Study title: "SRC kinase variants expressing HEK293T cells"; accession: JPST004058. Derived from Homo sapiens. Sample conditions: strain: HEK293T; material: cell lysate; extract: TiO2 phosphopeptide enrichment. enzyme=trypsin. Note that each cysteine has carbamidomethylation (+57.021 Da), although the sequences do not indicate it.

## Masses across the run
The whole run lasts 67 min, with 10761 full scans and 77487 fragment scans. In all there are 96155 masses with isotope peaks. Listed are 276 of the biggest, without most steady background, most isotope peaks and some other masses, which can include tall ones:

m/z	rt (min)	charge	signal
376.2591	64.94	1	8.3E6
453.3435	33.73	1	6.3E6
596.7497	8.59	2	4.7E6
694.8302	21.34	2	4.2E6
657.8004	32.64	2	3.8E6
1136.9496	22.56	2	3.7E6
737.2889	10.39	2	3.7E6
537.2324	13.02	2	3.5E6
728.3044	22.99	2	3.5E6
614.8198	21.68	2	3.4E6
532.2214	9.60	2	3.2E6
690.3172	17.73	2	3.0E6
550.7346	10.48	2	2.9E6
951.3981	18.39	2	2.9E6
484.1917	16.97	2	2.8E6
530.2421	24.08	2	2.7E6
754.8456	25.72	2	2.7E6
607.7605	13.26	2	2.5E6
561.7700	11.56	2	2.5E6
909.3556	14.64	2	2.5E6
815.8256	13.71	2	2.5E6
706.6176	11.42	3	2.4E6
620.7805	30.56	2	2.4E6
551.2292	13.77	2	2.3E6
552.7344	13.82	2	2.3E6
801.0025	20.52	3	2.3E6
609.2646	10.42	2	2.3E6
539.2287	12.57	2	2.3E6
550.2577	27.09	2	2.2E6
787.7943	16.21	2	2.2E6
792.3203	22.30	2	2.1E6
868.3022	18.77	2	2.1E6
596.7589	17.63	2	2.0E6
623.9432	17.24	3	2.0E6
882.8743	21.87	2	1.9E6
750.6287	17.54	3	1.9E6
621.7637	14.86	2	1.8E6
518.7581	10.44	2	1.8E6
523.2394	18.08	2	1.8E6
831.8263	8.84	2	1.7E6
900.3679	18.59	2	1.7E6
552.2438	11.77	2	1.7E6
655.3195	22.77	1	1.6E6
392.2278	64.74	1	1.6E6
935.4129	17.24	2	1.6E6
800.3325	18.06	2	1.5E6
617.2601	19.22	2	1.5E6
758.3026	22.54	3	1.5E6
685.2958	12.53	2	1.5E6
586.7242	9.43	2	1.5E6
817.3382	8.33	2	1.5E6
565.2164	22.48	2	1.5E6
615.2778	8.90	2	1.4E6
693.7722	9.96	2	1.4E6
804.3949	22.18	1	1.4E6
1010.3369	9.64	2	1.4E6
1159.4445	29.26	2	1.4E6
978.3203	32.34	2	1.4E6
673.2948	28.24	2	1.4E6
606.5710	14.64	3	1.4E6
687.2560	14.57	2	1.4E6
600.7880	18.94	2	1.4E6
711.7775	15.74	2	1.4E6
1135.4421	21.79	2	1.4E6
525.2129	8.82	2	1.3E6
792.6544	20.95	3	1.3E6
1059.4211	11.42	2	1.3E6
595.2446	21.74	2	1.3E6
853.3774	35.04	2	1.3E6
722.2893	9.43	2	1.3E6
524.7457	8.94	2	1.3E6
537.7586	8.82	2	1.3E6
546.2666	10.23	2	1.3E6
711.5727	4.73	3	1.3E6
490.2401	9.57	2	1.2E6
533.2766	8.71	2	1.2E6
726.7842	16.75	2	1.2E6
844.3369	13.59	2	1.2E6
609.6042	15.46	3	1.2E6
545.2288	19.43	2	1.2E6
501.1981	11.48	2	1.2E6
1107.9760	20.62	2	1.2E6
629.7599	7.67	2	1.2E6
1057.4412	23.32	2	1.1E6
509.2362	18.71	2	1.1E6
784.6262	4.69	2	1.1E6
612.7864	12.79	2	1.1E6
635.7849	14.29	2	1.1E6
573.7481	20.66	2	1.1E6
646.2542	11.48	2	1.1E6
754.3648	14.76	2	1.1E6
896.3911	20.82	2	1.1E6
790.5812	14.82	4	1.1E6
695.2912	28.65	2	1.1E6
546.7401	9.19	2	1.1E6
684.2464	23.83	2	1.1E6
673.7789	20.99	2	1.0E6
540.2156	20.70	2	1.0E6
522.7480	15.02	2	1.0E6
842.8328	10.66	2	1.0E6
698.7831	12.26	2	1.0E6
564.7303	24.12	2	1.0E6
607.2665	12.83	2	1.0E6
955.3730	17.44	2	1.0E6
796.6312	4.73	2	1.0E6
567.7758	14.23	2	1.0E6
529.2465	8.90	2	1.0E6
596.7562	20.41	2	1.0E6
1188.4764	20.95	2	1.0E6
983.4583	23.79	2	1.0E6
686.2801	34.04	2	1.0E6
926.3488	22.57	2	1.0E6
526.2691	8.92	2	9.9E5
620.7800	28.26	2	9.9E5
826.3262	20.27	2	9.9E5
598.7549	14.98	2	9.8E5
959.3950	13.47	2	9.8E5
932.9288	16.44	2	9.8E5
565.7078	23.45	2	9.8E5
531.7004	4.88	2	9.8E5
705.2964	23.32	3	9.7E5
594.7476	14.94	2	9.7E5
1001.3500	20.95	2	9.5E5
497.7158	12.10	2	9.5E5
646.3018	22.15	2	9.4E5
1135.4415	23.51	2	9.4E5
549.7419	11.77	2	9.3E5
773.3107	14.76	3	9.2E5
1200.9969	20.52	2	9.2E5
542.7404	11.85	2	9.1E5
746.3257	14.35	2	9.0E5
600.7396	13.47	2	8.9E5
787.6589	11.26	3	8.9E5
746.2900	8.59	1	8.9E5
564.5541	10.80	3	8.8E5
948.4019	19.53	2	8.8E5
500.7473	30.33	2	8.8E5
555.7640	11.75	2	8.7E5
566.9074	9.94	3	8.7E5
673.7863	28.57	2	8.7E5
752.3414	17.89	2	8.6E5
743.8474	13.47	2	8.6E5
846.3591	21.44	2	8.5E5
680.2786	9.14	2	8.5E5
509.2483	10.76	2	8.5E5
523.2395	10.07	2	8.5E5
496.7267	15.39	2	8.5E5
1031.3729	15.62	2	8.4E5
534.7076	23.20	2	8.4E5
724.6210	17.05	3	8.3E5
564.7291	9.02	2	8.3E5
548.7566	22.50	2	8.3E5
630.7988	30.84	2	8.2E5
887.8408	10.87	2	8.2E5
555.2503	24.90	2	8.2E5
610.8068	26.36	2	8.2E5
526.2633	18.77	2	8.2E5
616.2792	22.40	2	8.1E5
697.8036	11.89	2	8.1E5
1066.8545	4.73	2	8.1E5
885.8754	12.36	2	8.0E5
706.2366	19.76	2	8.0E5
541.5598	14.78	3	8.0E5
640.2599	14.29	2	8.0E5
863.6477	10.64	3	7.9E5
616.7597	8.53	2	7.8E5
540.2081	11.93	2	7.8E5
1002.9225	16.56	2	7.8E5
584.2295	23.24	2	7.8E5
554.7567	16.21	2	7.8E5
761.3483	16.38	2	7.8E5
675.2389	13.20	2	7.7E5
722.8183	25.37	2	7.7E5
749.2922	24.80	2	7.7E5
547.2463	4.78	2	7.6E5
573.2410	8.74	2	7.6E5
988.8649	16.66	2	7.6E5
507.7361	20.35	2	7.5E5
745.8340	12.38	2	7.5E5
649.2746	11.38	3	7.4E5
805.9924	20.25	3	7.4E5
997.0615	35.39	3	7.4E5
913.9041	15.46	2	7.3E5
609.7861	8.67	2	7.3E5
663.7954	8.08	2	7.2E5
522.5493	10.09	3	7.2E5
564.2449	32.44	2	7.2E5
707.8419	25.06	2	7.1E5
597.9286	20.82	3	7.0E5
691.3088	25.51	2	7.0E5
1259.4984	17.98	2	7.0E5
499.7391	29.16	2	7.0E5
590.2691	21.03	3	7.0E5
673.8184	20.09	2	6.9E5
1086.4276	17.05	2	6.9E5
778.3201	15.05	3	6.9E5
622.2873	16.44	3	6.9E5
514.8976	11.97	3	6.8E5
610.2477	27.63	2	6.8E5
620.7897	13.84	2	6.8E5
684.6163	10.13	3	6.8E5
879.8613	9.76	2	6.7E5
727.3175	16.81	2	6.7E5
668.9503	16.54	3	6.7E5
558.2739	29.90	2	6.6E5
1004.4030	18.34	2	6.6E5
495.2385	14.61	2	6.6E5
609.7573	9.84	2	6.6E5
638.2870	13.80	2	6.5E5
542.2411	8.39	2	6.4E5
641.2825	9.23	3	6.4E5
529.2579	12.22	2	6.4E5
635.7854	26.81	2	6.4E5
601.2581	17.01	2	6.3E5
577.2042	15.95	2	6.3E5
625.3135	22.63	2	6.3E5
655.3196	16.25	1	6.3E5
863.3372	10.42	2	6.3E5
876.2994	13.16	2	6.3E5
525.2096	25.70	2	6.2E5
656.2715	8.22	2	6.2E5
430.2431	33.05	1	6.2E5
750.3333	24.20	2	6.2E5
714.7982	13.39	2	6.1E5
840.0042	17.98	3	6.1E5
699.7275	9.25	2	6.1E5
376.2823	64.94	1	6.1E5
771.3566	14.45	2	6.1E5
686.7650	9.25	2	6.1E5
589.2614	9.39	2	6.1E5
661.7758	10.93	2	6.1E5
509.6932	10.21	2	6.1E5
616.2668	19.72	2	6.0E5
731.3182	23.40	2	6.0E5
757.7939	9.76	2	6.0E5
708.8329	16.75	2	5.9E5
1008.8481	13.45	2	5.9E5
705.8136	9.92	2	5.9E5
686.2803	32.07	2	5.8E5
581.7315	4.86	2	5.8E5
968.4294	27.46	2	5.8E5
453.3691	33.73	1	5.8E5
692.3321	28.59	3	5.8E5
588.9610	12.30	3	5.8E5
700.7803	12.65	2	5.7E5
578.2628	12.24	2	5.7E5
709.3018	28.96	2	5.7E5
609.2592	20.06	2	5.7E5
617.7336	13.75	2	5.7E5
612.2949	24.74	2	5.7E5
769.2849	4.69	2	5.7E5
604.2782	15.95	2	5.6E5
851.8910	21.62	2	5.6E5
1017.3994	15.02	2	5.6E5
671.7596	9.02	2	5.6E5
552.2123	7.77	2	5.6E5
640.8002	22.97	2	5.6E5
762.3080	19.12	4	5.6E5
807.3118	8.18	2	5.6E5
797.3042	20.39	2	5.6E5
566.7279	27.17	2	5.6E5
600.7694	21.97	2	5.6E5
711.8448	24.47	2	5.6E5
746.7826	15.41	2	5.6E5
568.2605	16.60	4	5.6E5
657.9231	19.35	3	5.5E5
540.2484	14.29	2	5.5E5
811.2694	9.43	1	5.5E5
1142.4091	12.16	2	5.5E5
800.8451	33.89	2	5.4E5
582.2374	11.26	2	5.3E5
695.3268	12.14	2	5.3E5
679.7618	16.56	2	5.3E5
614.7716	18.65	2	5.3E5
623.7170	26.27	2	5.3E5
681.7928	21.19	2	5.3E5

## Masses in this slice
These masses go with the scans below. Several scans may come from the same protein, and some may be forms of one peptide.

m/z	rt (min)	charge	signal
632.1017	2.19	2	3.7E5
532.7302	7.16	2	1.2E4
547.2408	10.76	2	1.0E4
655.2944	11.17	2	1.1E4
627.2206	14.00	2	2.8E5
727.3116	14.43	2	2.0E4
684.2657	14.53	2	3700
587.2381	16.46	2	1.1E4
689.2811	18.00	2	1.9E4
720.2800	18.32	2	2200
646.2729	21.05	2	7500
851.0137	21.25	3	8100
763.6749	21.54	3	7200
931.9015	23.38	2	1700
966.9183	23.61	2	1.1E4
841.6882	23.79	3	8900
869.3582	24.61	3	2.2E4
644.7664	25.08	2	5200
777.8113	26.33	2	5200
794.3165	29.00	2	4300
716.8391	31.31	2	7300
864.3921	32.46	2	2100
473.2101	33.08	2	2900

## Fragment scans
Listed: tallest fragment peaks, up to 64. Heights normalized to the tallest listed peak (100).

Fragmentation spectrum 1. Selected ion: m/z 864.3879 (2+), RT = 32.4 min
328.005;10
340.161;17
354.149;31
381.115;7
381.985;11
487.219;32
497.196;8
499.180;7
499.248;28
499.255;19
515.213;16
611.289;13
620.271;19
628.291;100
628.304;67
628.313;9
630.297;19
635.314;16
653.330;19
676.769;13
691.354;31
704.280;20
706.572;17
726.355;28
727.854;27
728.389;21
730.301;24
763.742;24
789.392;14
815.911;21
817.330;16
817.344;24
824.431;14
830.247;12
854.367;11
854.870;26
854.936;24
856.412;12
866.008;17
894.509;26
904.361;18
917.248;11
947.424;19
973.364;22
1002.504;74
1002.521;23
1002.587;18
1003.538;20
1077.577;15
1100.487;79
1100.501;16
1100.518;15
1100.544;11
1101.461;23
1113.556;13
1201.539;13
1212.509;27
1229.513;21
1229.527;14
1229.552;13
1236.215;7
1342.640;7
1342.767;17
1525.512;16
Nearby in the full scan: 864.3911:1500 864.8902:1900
Peak annotations:
ion	m/z
y6	730.301
y7	817.330
y8	904.361
y10	1100.487
y11	1229.527
b6	499.248
b7	628.291
y10-H3PO4	1002.504
y11-NH3	1212.509
Top hit: GGGDVLEPVSSDSLS(ph)TK
Match probability: 40%
Alternative assignments: GGGDVLEPVSSDS(ph)LSTK [30%]; GGGDVLEPVSSDSLST(ph)K [15%]
Protein: WD repeat-containing protein 44 (WDR44, Q5JSH3)

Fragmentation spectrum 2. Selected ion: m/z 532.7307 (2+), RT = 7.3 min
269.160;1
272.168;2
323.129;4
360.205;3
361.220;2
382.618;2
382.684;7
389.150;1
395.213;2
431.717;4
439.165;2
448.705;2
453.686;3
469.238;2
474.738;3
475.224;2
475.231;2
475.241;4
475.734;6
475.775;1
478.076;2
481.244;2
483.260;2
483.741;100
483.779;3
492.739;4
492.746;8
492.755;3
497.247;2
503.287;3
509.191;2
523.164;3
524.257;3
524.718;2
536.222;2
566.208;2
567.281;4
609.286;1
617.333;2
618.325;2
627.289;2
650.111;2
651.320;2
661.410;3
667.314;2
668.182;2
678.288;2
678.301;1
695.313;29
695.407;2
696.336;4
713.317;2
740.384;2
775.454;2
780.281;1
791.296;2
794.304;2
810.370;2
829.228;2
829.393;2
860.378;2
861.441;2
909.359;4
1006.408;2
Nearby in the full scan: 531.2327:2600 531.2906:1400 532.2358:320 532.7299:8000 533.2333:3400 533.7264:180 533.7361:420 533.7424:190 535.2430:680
Peak annotations:
ion	m/z
y2	272.168
y3	439.165
y6	794.304
b4	497.247
y5-H3PO4	567.281
y6-H3PO4	696.336
y6-NH3++	389.150
y7-H3PO4	810.370
b6-H3PO4	695.313
parent-H3PO4++	483.741
Top hit: RNEPES(ph)PR
Match probability: 99%
Protein: Pre-mRNA-splicing factor ATP-dependent RNA helicase PRP16 (DHX38, Q92620)

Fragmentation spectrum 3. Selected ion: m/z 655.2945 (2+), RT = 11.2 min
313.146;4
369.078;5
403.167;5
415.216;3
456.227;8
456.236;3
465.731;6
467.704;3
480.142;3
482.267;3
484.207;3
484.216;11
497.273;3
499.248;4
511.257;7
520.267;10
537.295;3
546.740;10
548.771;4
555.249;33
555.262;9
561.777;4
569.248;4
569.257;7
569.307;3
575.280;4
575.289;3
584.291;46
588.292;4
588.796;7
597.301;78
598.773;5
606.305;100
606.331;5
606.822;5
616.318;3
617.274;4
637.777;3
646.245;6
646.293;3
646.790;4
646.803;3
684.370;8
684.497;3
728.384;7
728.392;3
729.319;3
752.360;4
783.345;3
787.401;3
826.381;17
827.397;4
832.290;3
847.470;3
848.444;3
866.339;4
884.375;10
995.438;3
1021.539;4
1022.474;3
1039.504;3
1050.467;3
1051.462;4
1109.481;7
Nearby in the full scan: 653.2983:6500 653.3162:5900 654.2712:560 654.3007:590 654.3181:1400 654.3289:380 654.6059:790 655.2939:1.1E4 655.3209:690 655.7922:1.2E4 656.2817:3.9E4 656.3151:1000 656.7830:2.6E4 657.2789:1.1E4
Peak annotations:
ion	m/z
y6	729.319
y7	826.381
y9	1050.467
y10++	569.248
b5	484.216
y7-H3PO4	728.392
y10-H3PO4	1039.504
y10-H3PO4++	520.267
parent-H3PO4++	606.305
parent-H2O++	646.293
parent-NH3++	646.790
y9 isotope	1051.462
Top hit: ATSSHPNSTS(ph)LK
Match probability: 35%
Alternative assignments: ATSSHPNS(ph)TSLK [35%]; ATSSHPNST(ph)SLK [15%]
Protein: E3 ubiquitin/ISG15 ligase TRIM25 (TRIM25, Q14258)

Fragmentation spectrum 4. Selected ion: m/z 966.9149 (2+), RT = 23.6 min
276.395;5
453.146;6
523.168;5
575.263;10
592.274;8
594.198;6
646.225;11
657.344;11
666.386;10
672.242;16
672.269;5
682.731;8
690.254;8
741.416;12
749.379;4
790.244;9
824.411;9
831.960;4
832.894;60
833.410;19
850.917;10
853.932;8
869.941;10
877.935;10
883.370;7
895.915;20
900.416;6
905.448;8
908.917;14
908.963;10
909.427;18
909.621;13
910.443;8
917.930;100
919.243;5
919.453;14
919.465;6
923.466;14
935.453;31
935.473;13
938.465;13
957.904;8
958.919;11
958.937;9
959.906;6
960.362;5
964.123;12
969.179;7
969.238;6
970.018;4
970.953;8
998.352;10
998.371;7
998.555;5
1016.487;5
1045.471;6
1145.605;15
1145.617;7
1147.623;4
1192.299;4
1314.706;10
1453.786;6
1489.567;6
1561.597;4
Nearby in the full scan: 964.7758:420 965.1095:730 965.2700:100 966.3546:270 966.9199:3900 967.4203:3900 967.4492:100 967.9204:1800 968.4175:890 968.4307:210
Peak annotations:
ion	m/z
y8	935.473
y10	1145.605
y12++	657.344
y15++	832.894
b4	453.146
b9	998.371
b13	1489.567
b7-H3PO4	690.254
b12-NH3++	672.269
parent-H3PO4++	917.930
parent-H2O++	957.904
Top hit: TS(ph)PSS(ph)PAPLPHQEATPR
Match probability: 65%
Alternative assignments: TS(ph)PS(ph)SPAPLPHQEATPR [20%]
Protein: Anion exchange protein 2 (SLC4A2, P04920)

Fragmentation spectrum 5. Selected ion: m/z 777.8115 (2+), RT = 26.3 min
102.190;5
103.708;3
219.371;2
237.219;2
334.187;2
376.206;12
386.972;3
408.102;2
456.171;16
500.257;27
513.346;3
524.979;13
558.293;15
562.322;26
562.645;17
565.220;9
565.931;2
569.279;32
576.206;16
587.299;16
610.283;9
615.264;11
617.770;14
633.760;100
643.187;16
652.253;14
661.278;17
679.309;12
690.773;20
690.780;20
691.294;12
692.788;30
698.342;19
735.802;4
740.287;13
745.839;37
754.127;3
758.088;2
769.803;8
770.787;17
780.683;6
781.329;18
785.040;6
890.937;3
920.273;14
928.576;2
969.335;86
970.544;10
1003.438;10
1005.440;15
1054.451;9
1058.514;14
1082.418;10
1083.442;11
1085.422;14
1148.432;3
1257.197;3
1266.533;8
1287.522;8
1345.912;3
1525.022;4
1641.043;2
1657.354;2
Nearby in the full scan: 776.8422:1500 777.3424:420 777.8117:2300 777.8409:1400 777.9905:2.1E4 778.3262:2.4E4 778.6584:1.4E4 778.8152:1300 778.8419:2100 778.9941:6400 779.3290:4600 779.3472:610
Peak annotations:
ion	m/z
y3	565.220
y4	652.253
y7	969.335
y8	1082.418
y10++	633.760
y11++	690.780
b5-NH3	456.171
int(PSISDD)	615.264
Top hit: SSNPSISDDSY(ph)FR
Match probability: 99%
Protein: SURP and G-patch domain-containing protein 2 (SUGP2, Q8IX01)

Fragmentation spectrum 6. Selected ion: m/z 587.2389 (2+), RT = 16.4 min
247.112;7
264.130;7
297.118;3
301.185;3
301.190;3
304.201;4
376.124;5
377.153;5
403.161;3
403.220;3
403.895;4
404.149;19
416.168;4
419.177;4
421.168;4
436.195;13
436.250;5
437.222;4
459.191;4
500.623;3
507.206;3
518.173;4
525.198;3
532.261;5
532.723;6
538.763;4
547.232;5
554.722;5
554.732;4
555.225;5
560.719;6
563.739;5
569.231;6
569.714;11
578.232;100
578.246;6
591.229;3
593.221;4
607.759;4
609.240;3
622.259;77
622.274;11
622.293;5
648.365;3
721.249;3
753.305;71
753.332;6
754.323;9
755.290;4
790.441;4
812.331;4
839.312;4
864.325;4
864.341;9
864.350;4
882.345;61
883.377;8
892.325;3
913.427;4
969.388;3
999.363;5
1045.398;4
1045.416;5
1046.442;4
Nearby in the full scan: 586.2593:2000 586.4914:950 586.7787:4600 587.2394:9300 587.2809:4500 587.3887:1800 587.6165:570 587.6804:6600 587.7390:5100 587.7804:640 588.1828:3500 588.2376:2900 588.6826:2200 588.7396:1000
Peak annotations:
ion	m/z
y3	436.195
y5	622.259
y6	753.305
y6++	377.153
y7	882.345
y8	1045.416
b3	421.168
b5	609.240
b8	999.363
y3-NH3	419.177
y4-H2O	547.232
y7-H2O	864.341
b3-H2O	403.161
b3-NH3	404.149
b5-H2O	591.229
b6-NH3	721.249
a2	264.130
parent-H2O++	578.232
Top hit: QYEMGECTR
Match probability: 99%
Protein: Splicing factor U2AF 35 kDa subunit (U2AF1, Q01081) (or a close relative)

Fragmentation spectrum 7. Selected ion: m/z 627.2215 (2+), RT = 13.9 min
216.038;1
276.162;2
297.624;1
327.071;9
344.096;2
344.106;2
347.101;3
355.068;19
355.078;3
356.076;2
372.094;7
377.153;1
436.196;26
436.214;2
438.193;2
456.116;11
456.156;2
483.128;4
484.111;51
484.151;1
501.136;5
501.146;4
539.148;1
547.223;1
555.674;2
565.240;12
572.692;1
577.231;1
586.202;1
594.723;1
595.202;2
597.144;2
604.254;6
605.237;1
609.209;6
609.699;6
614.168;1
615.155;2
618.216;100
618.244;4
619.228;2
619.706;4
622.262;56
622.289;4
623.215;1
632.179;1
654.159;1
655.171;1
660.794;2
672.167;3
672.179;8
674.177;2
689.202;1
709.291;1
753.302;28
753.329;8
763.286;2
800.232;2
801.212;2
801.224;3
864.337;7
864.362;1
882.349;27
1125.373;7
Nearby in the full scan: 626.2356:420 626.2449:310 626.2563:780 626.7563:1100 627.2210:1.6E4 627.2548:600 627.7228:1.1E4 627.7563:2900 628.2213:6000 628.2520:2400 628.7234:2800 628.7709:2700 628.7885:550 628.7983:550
Compared with scan 6, the neutral mass is about 79.97 Da heavier. The peaks in common include scan 6's y3, y5, y6, y6++ and y7. Moved by the same mass: scan 6's b3 to 501.136, b5 to 689.202, y8 to 1125.373.
Peak annotations:
ion	m/z
y2	276.162
y3	436.196
y4	565.240
y5	622.262
y6	753.302
y6++	377.153
y7	882.349
y8	1125.373
b2	372.094
b3	501.136
b4	632.179
b5	689.202
y4-H2O	547.223
y5-H2O	604.254
y5-NH3	605.237
y7-H2O	864.337
b2-NH3	355.068
b3-H2O	483.128
b3-NH3	484.111
b4-H2O	614.168
b4-NH3	615.155
b5-NH3	672.179
b6-H2O	800.232
b6-NH3	801.212
a2	344.096
parent-H2O++	618.216
int(GEC)	347.101
Top hit: QY(ph)EMGECTR
Match probability: 99%
Protein: Splicing factor U2AF 35 kDa subunit (U2AF1, Q01081) (or a close relative)

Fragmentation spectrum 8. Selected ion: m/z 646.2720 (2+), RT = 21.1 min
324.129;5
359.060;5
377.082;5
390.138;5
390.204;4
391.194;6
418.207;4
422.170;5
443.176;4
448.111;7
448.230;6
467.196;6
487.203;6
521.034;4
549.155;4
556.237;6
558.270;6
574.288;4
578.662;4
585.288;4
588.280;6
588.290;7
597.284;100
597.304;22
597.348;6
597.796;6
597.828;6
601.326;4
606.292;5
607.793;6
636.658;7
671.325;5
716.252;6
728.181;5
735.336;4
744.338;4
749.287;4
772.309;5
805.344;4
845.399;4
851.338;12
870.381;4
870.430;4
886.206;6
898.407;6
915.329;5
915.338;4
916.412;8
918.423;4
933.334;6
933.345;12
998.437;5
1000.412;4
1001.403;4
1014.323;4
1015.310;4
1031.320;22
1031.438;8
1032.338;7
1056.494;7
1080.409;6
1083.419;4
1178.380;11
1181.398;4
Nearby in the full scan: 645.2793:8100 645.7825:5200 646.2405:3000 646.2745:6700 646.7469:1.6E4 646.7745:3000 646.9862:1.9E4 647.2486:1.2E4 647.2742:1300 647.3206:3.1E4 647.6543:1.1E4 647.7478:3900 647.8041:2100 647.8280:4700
Peak annotations:
ion	m/z
y7	805.344
y9	1083.419
b3	324.129
b6	671.325
y8-H3PO4	870.430
y10-H3PO4	1056.494
parent-H3PO4++	597.284
Top hit: HADYIAS(ph)YGSK
Match probability: 45%
Alternative assignments: HADYIASYGS(ph)K [35%]; HADYIASY(ph)GSK [20%]
Protein: Geranylgeranyl transferase type-2 subunit beta (RABGGTB, P53611)

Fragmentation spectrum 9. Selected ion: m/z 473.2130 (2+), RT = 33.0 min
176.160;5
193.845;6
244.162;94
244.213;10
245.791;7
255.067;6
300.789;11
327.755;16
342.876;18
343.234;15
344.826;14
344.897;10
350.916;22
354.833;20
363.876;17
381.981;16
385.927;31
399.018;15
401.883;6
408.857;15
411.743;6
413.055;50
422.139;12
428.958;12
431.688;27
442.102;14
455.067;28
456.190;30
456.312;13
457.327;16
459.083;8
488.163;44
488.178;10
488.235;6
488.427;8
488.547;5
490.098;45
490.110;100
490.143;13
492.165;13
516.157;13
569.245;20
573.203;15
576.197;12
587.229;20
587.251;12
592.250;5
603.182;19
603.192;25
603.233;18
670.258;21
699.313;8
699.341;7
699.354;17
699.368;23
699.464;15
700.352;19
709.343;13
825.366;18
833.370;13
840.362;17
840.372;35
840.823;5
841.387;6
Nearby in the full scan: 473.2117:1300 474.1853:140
Peak annotations:
ion	m/z
y2	244.162
y3	343.234
y4	456.312
y5	699.341
b3	490.110
b4	603.192
int(Y(ph)LV)	456.190
int(MY(ph)L)	488.163
int(MY(ph)LV)	587.229
Top hit: DMY(ph)LVPK
Match probability: 99%
Protein: DNA-directed RNA polymerase III subunit RPC3 (POLR3C, Q9BUI4)

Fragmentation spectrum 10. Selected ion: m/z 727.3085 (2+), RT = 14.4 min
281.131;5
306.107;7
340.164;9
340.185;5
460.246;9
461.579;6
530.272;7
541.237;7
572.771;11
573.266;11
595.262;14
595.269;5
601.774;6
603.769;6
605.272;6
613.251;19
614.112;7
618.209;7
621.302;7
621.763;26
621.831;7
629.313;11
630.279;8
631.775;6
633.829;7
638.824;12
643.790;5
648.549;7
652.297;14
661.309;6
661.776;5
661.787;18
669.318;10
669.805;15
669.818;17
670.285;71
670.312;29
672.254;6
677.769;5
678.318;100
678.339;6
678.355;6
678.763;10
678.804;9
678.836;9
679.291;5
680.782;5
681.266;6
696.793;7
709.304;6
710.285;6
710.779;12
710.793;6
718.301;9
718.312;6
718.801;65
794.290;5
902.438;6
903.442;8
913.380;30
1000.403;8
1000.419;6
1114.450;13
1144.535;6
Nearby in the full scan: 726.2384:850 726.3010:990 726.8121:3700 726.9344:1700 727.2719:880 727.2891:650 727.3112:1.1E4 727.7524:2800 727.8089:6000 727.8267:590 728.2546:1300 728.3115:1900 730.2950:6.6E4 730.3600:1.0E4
Peak annotations:
ion	m/z
y4	460.246
y8	913.380
y9	1000.403
y10	1114.450
y11++	621.763
y12++	670.285
b3	340.164
b5	541.237
y6-NH3	681.266
y9-H3PO4	902.438
y11-H3PO4	1144.535
y11-H3PO4++	572.771
y11-NH3++	613.251
y12-H3PO4++	621.302
y12-NH3++	661.776
parent-H3PO4++	678.318
parent-H2O++	718.301
parent-NH3++	718.801
Top hit: NPQNSSQS(ph)ADGLR
Match probability: 70%
Alternative assignments: NPQNSS(ph)QSADGLR [25%]
Protein: Splicing factor U2AF 35 kDa subunit (U2AF1, Q01081)

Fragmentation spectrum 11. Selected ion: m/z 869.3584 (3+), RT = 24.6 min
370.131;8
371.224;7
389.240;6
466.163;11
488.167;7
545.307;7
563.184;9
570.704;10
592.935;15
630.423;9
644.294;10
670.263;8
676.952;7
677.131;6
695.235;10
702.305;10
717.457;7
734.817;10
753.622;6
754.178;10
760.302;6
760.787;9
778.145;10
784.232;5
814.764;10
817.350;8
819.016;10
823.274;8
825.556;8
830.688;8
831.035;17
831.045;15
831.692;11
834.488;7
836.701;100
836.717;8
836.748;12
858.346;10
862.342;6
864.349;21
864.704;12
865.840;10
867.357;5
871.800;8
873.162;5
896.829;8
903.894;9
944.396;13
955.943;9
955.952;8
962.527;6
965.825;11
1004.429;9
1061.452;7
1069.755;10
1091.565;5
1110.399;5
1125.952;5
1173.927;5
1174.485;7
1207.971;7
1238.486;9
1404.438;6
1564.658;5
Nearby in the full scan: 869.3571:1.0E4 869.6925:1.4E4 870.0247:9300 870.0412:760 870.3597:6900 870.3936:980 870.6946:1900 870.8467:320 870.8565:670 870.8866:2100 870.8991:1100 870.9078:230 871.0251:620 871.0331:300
Peak annotations:
ion	m/z
y3	389.240
y5	630.423
y6	717.457
y16++	1004.429
b4	370.131
b14++	823.274
b20++	1173.927
y3-H2O	371.224
b5-H2O	466.163
b8-NH3	784.232
b14-NH3++	814.764
parent-H3PO4+++	836.701
Top hit: (pyro)-QNGSNDSDRY(ph)SDNEEDSKIELK
Match probability: 80%
Alternative assignments: (pyro)-QNGSNDSDRYS(ph)DNEEDSKIELK [5%]
Protein: Lamina-associated polypeptide 2, isoforms beta/gamma (TMPO, P42167)

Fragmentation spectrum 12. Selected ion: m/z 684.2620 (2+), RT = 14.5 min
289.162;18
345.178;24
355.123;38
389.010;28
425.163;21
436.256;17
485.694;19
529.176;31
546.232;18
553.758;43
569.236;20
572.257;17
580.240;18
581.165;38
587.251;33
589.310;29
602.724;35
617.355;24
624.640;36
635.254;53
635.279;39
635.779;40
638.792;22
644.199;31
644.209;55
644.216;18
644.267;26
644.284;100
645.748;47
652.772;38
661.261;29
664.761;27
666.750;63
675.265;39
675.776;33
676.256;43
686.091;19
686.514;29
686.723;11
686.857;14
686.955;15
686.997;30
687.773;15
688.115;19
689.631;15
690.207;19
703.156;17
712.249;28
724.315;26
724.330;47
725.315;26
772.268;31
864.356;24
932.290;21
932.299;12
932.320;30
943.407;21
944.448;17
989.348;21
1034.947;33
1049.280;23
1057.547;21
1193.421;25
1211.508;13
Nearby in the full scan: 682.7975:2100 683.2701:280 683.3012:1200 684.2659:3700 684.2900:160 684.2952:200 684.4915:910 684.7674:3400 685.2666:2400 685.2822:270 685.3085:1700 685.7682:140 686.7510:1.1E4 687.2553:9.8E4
Peak annotations:
ion	m/z
y2	289.162
y5	724.315
b3	529.176
b4	644.209
b5	772.268
b6	932.299
b8	1193.421
parent-H3PO4++	635.279
parent-H2O++	675.265
parent-H3PO4++ isotope	635.779
Top hit: REY(ph)DQCFNR
Match probability: 99%
Protein: TP53-regulated inhibitor of apoptosis 1 (TRIAP1, O43715)

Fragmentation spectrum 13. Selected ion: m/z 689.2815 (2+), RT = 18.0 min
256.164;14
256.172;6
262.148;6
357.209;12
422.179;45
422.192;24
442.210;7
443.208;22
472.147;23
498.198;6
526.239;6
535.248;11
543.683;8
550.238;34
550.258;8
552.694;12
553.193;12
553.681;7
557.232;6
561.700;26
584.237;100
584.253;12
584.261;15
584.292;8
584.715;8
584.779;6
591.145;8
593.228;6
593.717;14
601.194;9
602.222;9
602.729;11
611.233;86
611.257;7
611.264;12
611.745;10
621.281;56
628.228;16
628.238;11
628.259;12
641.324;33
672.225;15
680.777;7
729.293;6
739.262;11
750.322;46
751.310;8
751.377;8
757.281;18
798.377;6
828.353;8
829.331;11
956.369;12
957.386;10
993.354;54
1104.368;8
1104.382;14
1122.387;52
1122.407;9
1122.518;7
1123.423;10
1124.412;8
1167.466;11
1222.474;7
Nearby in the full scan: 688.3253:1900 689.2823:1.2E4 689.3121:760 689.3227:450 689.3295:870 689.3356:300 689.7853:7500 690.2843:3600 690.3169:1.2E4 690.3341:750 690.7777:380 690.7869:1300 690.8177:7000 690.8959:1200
Peak annotations:
ion	m/z
y2	262.148
y3	422.179
y4	550.238
y5	621.281
y6	750.322
y7	993.354
y8	1122.387
y8++	561.700
y9++	611.233
b3	256.164
b5	628.238
b6	757.281
b8	956.369
y8-H2O	1104.382
y8-H2O++	552.694
y8-NH3++	553.193
y9-H2O++	602.222
y9-NH3++	602.729
b6-H2O	739.262
parent-NH3++	680.777
int(VEY(ph))	472.147
Top hit: GVVEY(ph)EAQCSR
Match probability: 99%
Protein: DNA-directed RNA polymerase III subunit RPC3 (POLR3C, Q9BUI4)

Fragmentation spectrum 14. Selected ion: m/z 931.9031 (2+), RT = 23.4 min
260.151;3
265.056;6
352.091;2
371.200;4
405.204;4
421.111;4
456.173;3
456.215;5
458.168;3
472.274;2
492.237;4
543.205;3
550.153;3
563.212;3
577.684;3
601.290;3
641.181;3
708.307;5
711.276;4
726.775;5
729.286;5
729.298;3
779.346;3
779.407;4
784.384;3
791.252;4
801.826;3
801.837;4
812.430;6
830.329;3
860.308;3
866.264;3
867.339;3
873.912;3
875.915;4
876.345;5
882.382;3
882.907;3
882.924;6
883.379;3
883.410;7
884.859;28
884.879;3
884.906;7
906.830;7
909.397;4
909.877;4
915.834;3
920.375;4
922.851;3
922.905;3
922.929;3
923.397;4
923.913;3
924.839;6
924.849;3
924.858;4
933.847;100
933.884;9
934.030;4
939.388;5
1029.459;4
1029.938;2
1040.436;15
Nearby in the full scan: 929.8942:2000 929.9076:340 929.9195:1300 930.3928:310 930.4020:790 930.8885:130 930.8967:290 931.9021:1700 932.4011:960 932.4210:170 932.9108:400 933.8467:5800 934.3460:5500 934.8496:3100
Peak annotations:
ion	m/z
y3	371.200
y5	601.290
b5-H2O	550.153
b7-H3PO4	729.286
parent-H3PO4++	882.907
parent-H2O++	922.905
parent-NH3++	923.397
parent-H3PO4++ isotope	883.410
Top hit: ES(ph)PSSMQPQPLETSHK
Match probability: 30%
Alternative assignments: ESPSS(ph)MQPQPLETSHK [15%]; ESPS(ph)SMQPQPLETSHK [5%]
Protein: Zinc finger and SCAN domain-containing protein 21 (ZSCAN21, Q9Y5A6), if the peptide is right

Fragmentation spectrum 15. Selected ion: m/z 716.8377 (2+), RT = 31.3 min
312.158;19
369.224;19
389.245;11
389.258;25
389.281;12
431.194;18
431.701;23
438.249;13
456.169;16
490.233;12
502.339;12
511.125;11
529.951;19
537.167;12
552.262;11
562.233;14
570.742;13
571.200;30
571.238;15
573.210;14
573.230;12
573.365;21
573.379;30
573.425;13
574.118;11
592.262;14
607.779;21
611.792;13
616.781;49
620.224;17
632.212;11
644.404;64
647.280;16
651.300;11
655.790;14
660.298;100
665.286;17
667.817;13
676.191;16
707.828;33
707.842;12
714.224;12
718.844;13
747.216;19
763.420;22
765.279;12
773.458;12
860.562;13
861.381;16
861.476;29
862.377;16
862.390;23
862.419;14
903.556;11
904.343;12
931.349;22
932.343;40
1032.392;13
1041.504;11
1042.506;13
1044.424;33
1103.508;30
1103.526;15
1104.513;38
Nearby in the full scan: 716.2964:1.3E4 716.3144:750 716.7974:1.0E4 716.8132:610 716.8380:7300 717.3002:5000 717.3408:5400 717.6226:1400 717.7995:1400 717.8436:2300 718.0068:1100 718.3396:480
Peak annotations:
ion	m/z
y3	389.245
y4	502.339
y5	573.379
y6	644.404
y7	773.458
y9	1103.508
y9++	552.262
y10++	616.781
y11++	660.298
b8	931.349
b9	1044.424
y10-H2O++	607.779
y11-H2O++	651.300
b3-H2O	312.158
parent-H2O++	707.828
y9 isotope	1104.513
Top hit: ISEY(ph)SEAAITIR
Match probability: 80%
Alternative assignments: ISEYS(ph)EAAITIR [20%]
Protein: Probable ATP-dependent RNA helicase DDX46 (DDX46, Q7L014)

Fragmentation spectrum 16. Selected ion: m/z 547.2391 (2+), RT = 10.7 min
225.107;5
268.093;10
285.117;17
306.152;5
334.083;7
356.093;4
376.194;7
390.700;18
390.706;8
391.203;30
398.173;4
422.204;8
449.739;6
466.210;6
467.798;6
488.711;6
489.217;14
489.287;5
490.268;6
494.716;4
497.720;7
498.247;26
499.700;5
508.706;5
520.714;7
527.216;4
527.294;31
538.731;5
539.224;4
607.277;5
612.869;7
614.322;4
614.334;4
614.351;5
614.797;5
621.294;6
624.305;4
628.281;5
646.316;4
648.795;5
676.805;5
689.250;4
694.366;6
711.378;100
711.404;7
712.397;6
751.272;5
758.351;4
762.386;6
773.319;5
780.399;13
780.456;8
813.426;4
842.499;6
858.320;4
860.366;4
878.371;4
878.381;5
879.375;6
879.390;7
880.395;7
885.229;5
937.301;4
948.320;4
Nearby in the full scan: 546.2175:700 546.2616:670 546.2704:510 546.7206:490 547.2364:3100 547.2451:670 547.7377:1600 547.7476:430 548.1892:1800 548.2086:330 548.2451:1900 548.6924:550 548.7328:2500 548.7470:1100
Peak annotations:
ion	m/z
y5	527.294
y6	614.322
y7	711.378
y8	878.381
b7	751.272
y8-H3PO4	780.399
y8-H2O	860.366
y8-H3PO4++	390.706
y9-H2O++	494.716
b3-H3PO4	285.117
parent-H3PO4++	498.247
parent-NH3++	538.731
Top hit: SQS(ph)PSPSPAR
Match probability: 99%
Protein: CLK4-associating serine/arginine rich protein (CLASRP, Q8N2M8)

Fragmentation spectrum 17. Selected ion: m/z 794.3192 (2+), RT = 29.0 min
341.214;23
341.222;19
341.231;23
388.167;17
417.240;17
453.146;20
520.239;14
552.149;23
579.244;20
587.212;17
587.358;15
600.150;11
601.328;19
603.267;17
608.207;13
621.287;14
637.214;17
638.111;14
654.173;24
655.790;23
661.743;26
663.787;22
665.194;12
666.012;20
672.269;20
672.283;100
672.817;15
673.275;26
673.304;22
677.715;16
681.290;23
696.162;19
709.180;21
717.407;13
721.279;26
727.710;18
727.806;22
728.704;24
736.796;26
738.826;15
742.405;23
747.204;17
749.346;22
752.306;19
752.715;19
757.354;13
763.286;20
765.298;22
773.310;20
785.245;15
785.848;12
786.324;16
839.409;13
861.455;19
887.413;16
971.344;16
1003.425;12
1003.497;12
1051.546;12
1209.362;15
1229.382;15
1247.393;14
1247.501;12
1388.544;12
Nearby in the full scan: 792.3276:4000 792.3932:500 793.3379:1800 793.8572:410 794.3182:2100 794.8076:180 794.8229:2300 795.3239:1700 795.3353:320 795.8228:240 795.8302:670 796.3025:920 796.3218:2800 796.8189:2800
Peak annotations:
ion	m/z
y3	341.222
y5	587.358
y7	887.413
y11++	672.283
y12++	736.796
b10	1247.393
y12-H2O++	727.806
b10-H2O	1229.382
Top hit: DEPEDDGY(ph)FVPPK
Match probability: 90%
Protein: DNA topoisomerase 1 (TOP1, P11387)

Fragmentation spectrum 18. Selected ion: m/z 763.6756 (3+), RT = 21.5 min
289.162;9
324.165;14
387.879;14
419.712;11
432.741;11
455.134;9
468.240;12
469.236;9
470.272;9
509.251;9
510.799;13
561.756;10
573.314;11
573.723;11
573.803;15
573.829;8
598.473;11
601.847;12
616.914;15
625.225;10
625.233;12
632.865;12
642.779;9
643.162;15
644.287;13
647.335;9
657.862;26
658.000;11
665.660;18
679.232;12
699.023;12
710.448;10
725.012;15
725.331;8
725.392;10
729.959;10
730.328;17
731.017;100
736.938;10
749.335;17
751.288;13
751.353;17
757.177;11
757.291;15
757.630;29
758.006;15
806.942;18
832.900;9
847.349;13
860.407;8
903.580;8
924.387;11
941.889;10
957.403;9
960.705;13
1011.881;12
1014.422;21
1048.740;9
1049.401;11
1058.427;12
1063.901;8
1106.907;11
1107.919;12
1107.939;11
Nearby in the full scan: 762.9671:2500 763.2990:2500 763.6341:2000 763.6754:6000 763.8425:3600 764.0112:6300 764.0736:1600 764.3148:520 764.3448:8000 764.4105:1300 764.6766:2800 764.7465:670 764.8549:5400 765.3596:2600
Peak annotations:
ion	m/z
y7++	419.712
y8++	468.240
y10++	573.314
y15++	832.900
b5	625.233
parent-H3PO4+++	731.017
parent-NH3+++	758.006
Top hit: AERTS(ph)PSS(ph)PAPLPHQEATPR
Match probability: 45%
Alternative assignments: AERTS(ph)PS(ph)SPAPLPHQEATPR [10%]
Protein: Anion exchange protein 2 (SLC4A2, P04920), if the peptide is right

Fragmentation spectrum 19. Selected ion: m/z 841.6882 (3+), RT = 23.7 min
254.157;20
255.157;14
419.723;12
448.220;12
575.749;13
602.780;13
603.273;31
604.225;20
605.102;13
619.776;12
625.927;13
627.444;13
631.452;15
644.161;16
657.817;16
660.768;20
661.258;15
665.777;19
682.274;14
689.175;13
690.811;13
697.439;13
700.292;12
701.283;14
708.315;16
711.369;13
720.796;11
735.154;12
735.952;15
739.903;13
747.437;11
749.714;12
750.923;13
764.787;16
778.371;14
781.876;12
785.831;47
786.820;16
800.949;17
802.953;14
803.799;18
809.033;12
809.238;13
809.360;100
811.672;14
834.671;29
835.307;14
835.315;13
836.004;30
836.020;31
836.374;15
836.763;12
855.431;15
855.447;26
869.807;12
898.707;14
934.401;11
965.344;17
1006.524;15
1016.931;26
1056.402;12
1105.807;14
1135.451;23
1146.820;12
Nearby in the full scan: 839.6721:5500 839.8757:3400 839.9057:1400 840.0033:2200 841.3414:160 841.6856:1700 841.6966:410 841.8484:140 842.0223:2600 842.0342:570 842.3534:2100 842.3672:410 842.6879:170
Peak annotations: nothing assigned
Top hit: unknown

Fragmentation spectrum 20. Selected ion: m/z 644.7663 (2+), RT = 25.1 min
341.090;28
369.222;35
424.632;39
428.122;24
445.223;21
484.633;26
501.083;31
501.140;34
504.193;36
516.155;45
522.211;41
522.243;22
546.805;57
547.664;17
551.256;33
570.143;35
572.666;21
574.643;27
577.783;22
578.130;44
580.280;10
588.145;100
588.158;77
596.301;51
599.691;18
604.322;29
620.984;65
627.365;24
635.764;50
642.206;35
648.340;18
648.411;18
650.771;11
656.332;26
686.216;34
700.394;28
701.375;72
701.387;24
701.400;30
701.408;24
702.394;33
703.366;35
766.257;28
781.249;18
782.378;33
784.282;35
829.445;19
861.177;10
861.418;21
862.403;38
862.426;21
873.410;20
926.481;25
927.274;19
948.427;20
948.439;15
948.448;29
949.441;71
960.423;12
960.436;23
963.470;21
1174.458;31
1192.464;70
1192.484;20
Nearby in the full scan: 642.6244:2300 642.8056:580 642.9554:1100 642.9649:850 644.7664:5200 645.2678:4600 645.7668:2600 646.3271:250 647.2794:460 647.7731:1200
Peak annotations:
ion	m/z
y5	604.322
y6	701.375
y7	861.418
y8	948.439
b2	341.090
b3	428.122
b4	588.158
b6	784.282
y9-NH3	1174.458
b4-H2O	570.143
b6-H2O	766.257
parent-H2O++	635.764
y7 isotope	862.426
Top hit: PY(ph)SCPVCGLR
Match probability: 99%
Protein: POZ-, AT hook-, and zinc finger-containing protein 1 (PATZ1, Q9HBE1)

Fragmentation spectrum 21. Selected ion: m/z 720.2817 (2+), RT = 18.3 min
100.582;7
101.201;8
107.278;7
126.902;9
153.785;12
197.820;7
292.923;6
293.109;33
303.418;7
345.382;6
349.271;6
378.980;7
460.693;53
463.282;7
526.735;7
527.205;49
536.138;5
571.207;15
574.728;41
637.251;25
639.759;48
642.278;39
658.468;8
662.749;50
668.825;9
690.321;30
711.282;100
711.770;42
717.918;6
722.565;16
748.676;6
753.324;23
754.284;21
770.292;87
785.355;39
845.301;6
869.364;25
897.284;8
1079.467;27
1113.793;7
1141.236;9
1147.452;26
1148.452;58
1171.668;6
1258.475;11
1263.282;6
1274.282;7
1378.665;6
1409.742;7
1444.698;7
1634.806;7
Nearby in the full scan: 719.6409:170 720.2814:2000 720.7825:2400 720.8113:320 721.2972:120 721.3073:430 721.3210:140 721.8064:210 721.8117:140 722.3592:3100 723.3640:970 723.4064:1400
Peak annotations:
ion	m/z
y3	527.205
y5	770.292
y6	869.364
y8	1147.452
b4	571.207
y4-H2O	637.251
y9-H2O	1258.475
parent-H2O++	711.282
parent-NH3++	711.770
Top hit: YEDYVDQHY(ph)K
Match probability: 90%
Protein: Intraflagellar transport protein 172 homolog (IFT172, Q9UG01)

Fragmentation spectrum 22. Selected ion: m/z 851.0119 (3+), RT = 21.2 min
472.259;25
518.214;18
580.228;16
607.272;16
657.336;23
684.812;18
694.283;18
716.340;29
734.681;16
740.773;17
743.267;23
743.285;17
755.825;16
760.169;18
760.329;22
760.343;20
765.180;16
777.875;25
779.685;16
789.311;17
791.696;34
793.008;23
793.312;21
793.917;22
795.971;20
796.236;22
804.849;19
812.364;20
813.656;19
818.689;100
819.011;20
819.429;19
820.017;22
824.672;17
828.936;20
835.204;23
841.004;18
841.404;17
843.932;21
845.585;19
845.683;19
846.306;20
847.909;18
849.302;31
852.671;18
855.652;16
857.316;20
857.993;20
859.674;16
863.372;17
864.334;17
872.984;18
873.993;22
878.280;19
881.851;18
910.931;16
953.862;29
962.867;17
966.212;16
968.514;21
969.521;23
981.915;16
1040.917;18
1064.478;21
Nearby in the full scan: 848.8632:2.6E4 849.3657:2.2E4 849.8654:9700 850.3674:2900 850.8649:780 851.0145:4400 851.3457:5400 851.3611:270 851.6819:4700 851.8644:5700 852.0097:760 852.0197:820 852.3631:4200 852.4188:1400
Peak annotations:
ion	m/z
y4	472.259
y6	657.336
y9	968.514
y13++	716.340
b13-H3PO4++	743.267
y9 isotope	969.521
Top hit: SS(ph)PVNNHHS(ph)PGQT(ph)PTLGQPEAR
Match probability: 35%
Alternative assignments: S(ph)SPVNNHHS(ph)PGQT(ph)PTLGQPEAR [10%]; S(ph)S(ph)PVNNHHS(ph)PGQTPTLGQPEAR [10%]; S(ph)S(ph)PVNNHHSPGQT(ph)PTLGQPEAR [5%]
Protein: Centrosomal protein of 170 kDa (CEP170, Q5SW79) (or a close relative), if the peptide is right

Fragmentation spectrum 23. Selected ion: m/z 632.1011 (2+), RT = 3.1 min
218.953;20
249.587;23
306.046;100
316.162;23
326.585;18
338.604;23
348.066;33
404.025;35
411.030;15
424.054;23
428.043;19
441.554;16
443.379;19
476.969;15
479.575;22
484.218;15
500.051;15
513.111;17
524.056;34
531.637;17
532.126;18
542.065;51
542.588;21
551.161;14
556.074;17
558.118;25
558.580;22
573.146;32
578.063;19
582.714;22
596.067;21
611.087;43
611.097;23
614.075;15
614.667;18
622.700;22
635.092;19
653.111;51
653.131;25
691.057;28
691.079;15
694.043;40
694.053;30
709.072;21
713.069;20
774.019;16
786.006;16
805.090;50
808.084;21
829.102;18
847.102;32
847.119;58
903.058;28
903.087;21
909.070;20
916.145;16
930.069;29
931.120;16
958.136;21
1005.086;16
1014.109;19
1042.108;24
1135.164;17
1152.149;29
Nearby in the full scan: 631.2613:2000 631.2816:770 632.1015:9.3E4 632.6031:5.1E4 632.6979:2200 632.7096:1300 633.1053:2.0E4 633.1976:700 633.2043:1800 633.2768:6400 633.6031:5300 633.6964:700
Peak annotations: nothing assigned
Top hit: no peptide assigned

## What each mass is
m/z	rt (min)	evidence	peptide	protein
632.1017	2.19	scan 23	unlabelled	-
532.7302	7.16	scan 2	RNEPES(ph)PR	DHX38
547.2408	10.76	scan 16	SQS(ph)PSPSPAR	CLASRP
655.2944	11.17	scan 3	ATSSHPNSTS(ph)LK (site uncertain)	TRIM25
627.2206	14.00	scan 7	QY(ph)EMGECTR	U2AF1 (or a close relative)
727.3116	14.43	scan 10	NPQNSSQS(ph)ADGLR (site uncertain)	U2AF1
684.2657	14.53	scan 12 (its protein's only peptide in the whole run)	REY(ph)DQCFNR	TRIAP1 (rests on one peptide)
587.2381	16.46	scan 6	QYEMGECTR	U2AF1 (or a close relative)
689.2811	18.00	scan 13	GVVEY(ph)EAQCSR	POLR3C
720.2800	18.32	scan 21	YEDYVDQHY(ph)K	IFT172
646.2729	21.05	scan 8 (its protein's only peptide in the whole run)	HADYIAS(ph)YGSK (site uncertain)	RABGGTB (rests on one peptide)
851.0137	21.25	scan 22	SS(ph)PVNNHHS(ph)PGQT(ph)PTLGQPEAR (only a guess)	CEP170 (or a close relative), if the peptide is right
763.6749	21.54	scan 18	AERTS(ph)PSS(ph)PAPLPHQEATPR (only a guess)	SLC4A2, if the peptide is right
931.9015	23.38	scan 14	ES(ph)PSSMQPQPLETSHK (only a guess)	ZSCAN21, if the peptide is right
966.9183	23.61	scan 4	TS(ph)PSS(ph)PAPLPHQEATPR (site uncertain)	SLC4A2
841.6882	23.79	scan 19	unlabelled	-
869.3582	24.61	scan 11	(pyro)-QNGSNDSDRY(ph)SDNEEDSKIELK (site uncertain)	TMPO
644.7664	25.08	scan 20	PY(ph)SCPVCGLR	PATZ1
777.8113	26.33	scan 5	SSNPSISDDSY(ph)FR	SUGP2
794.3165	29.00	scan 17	DEPEDDGY(ph)FVPPK	TOP1
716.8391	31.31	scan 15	ISEY(ph)SEAAITIR (site uncertain)	DDX46
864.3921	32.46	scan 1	GGGDVLEPVSSDSLS(ph)TK (site uncertain)	WDR44
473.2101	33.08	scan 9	DMY(ph)LVPK	POLR3C

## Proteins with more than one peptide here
- Scans 6, 7 and 10: 2 peptides of Splicing factor U2AF 35 kDa subunit (U2AF1, Q01081). These scans cover residues 54-66 and 157-165 of its 240 residues. 1 of the peptides could also come from a close relative.
- Scans 9 and 13: 2 peptides of DNA-directed RNA polymerase III subunit RPC3 (POLR3C, Q9BUI4). These scans cover residues 71-81 and 186-192 of its 534 residues.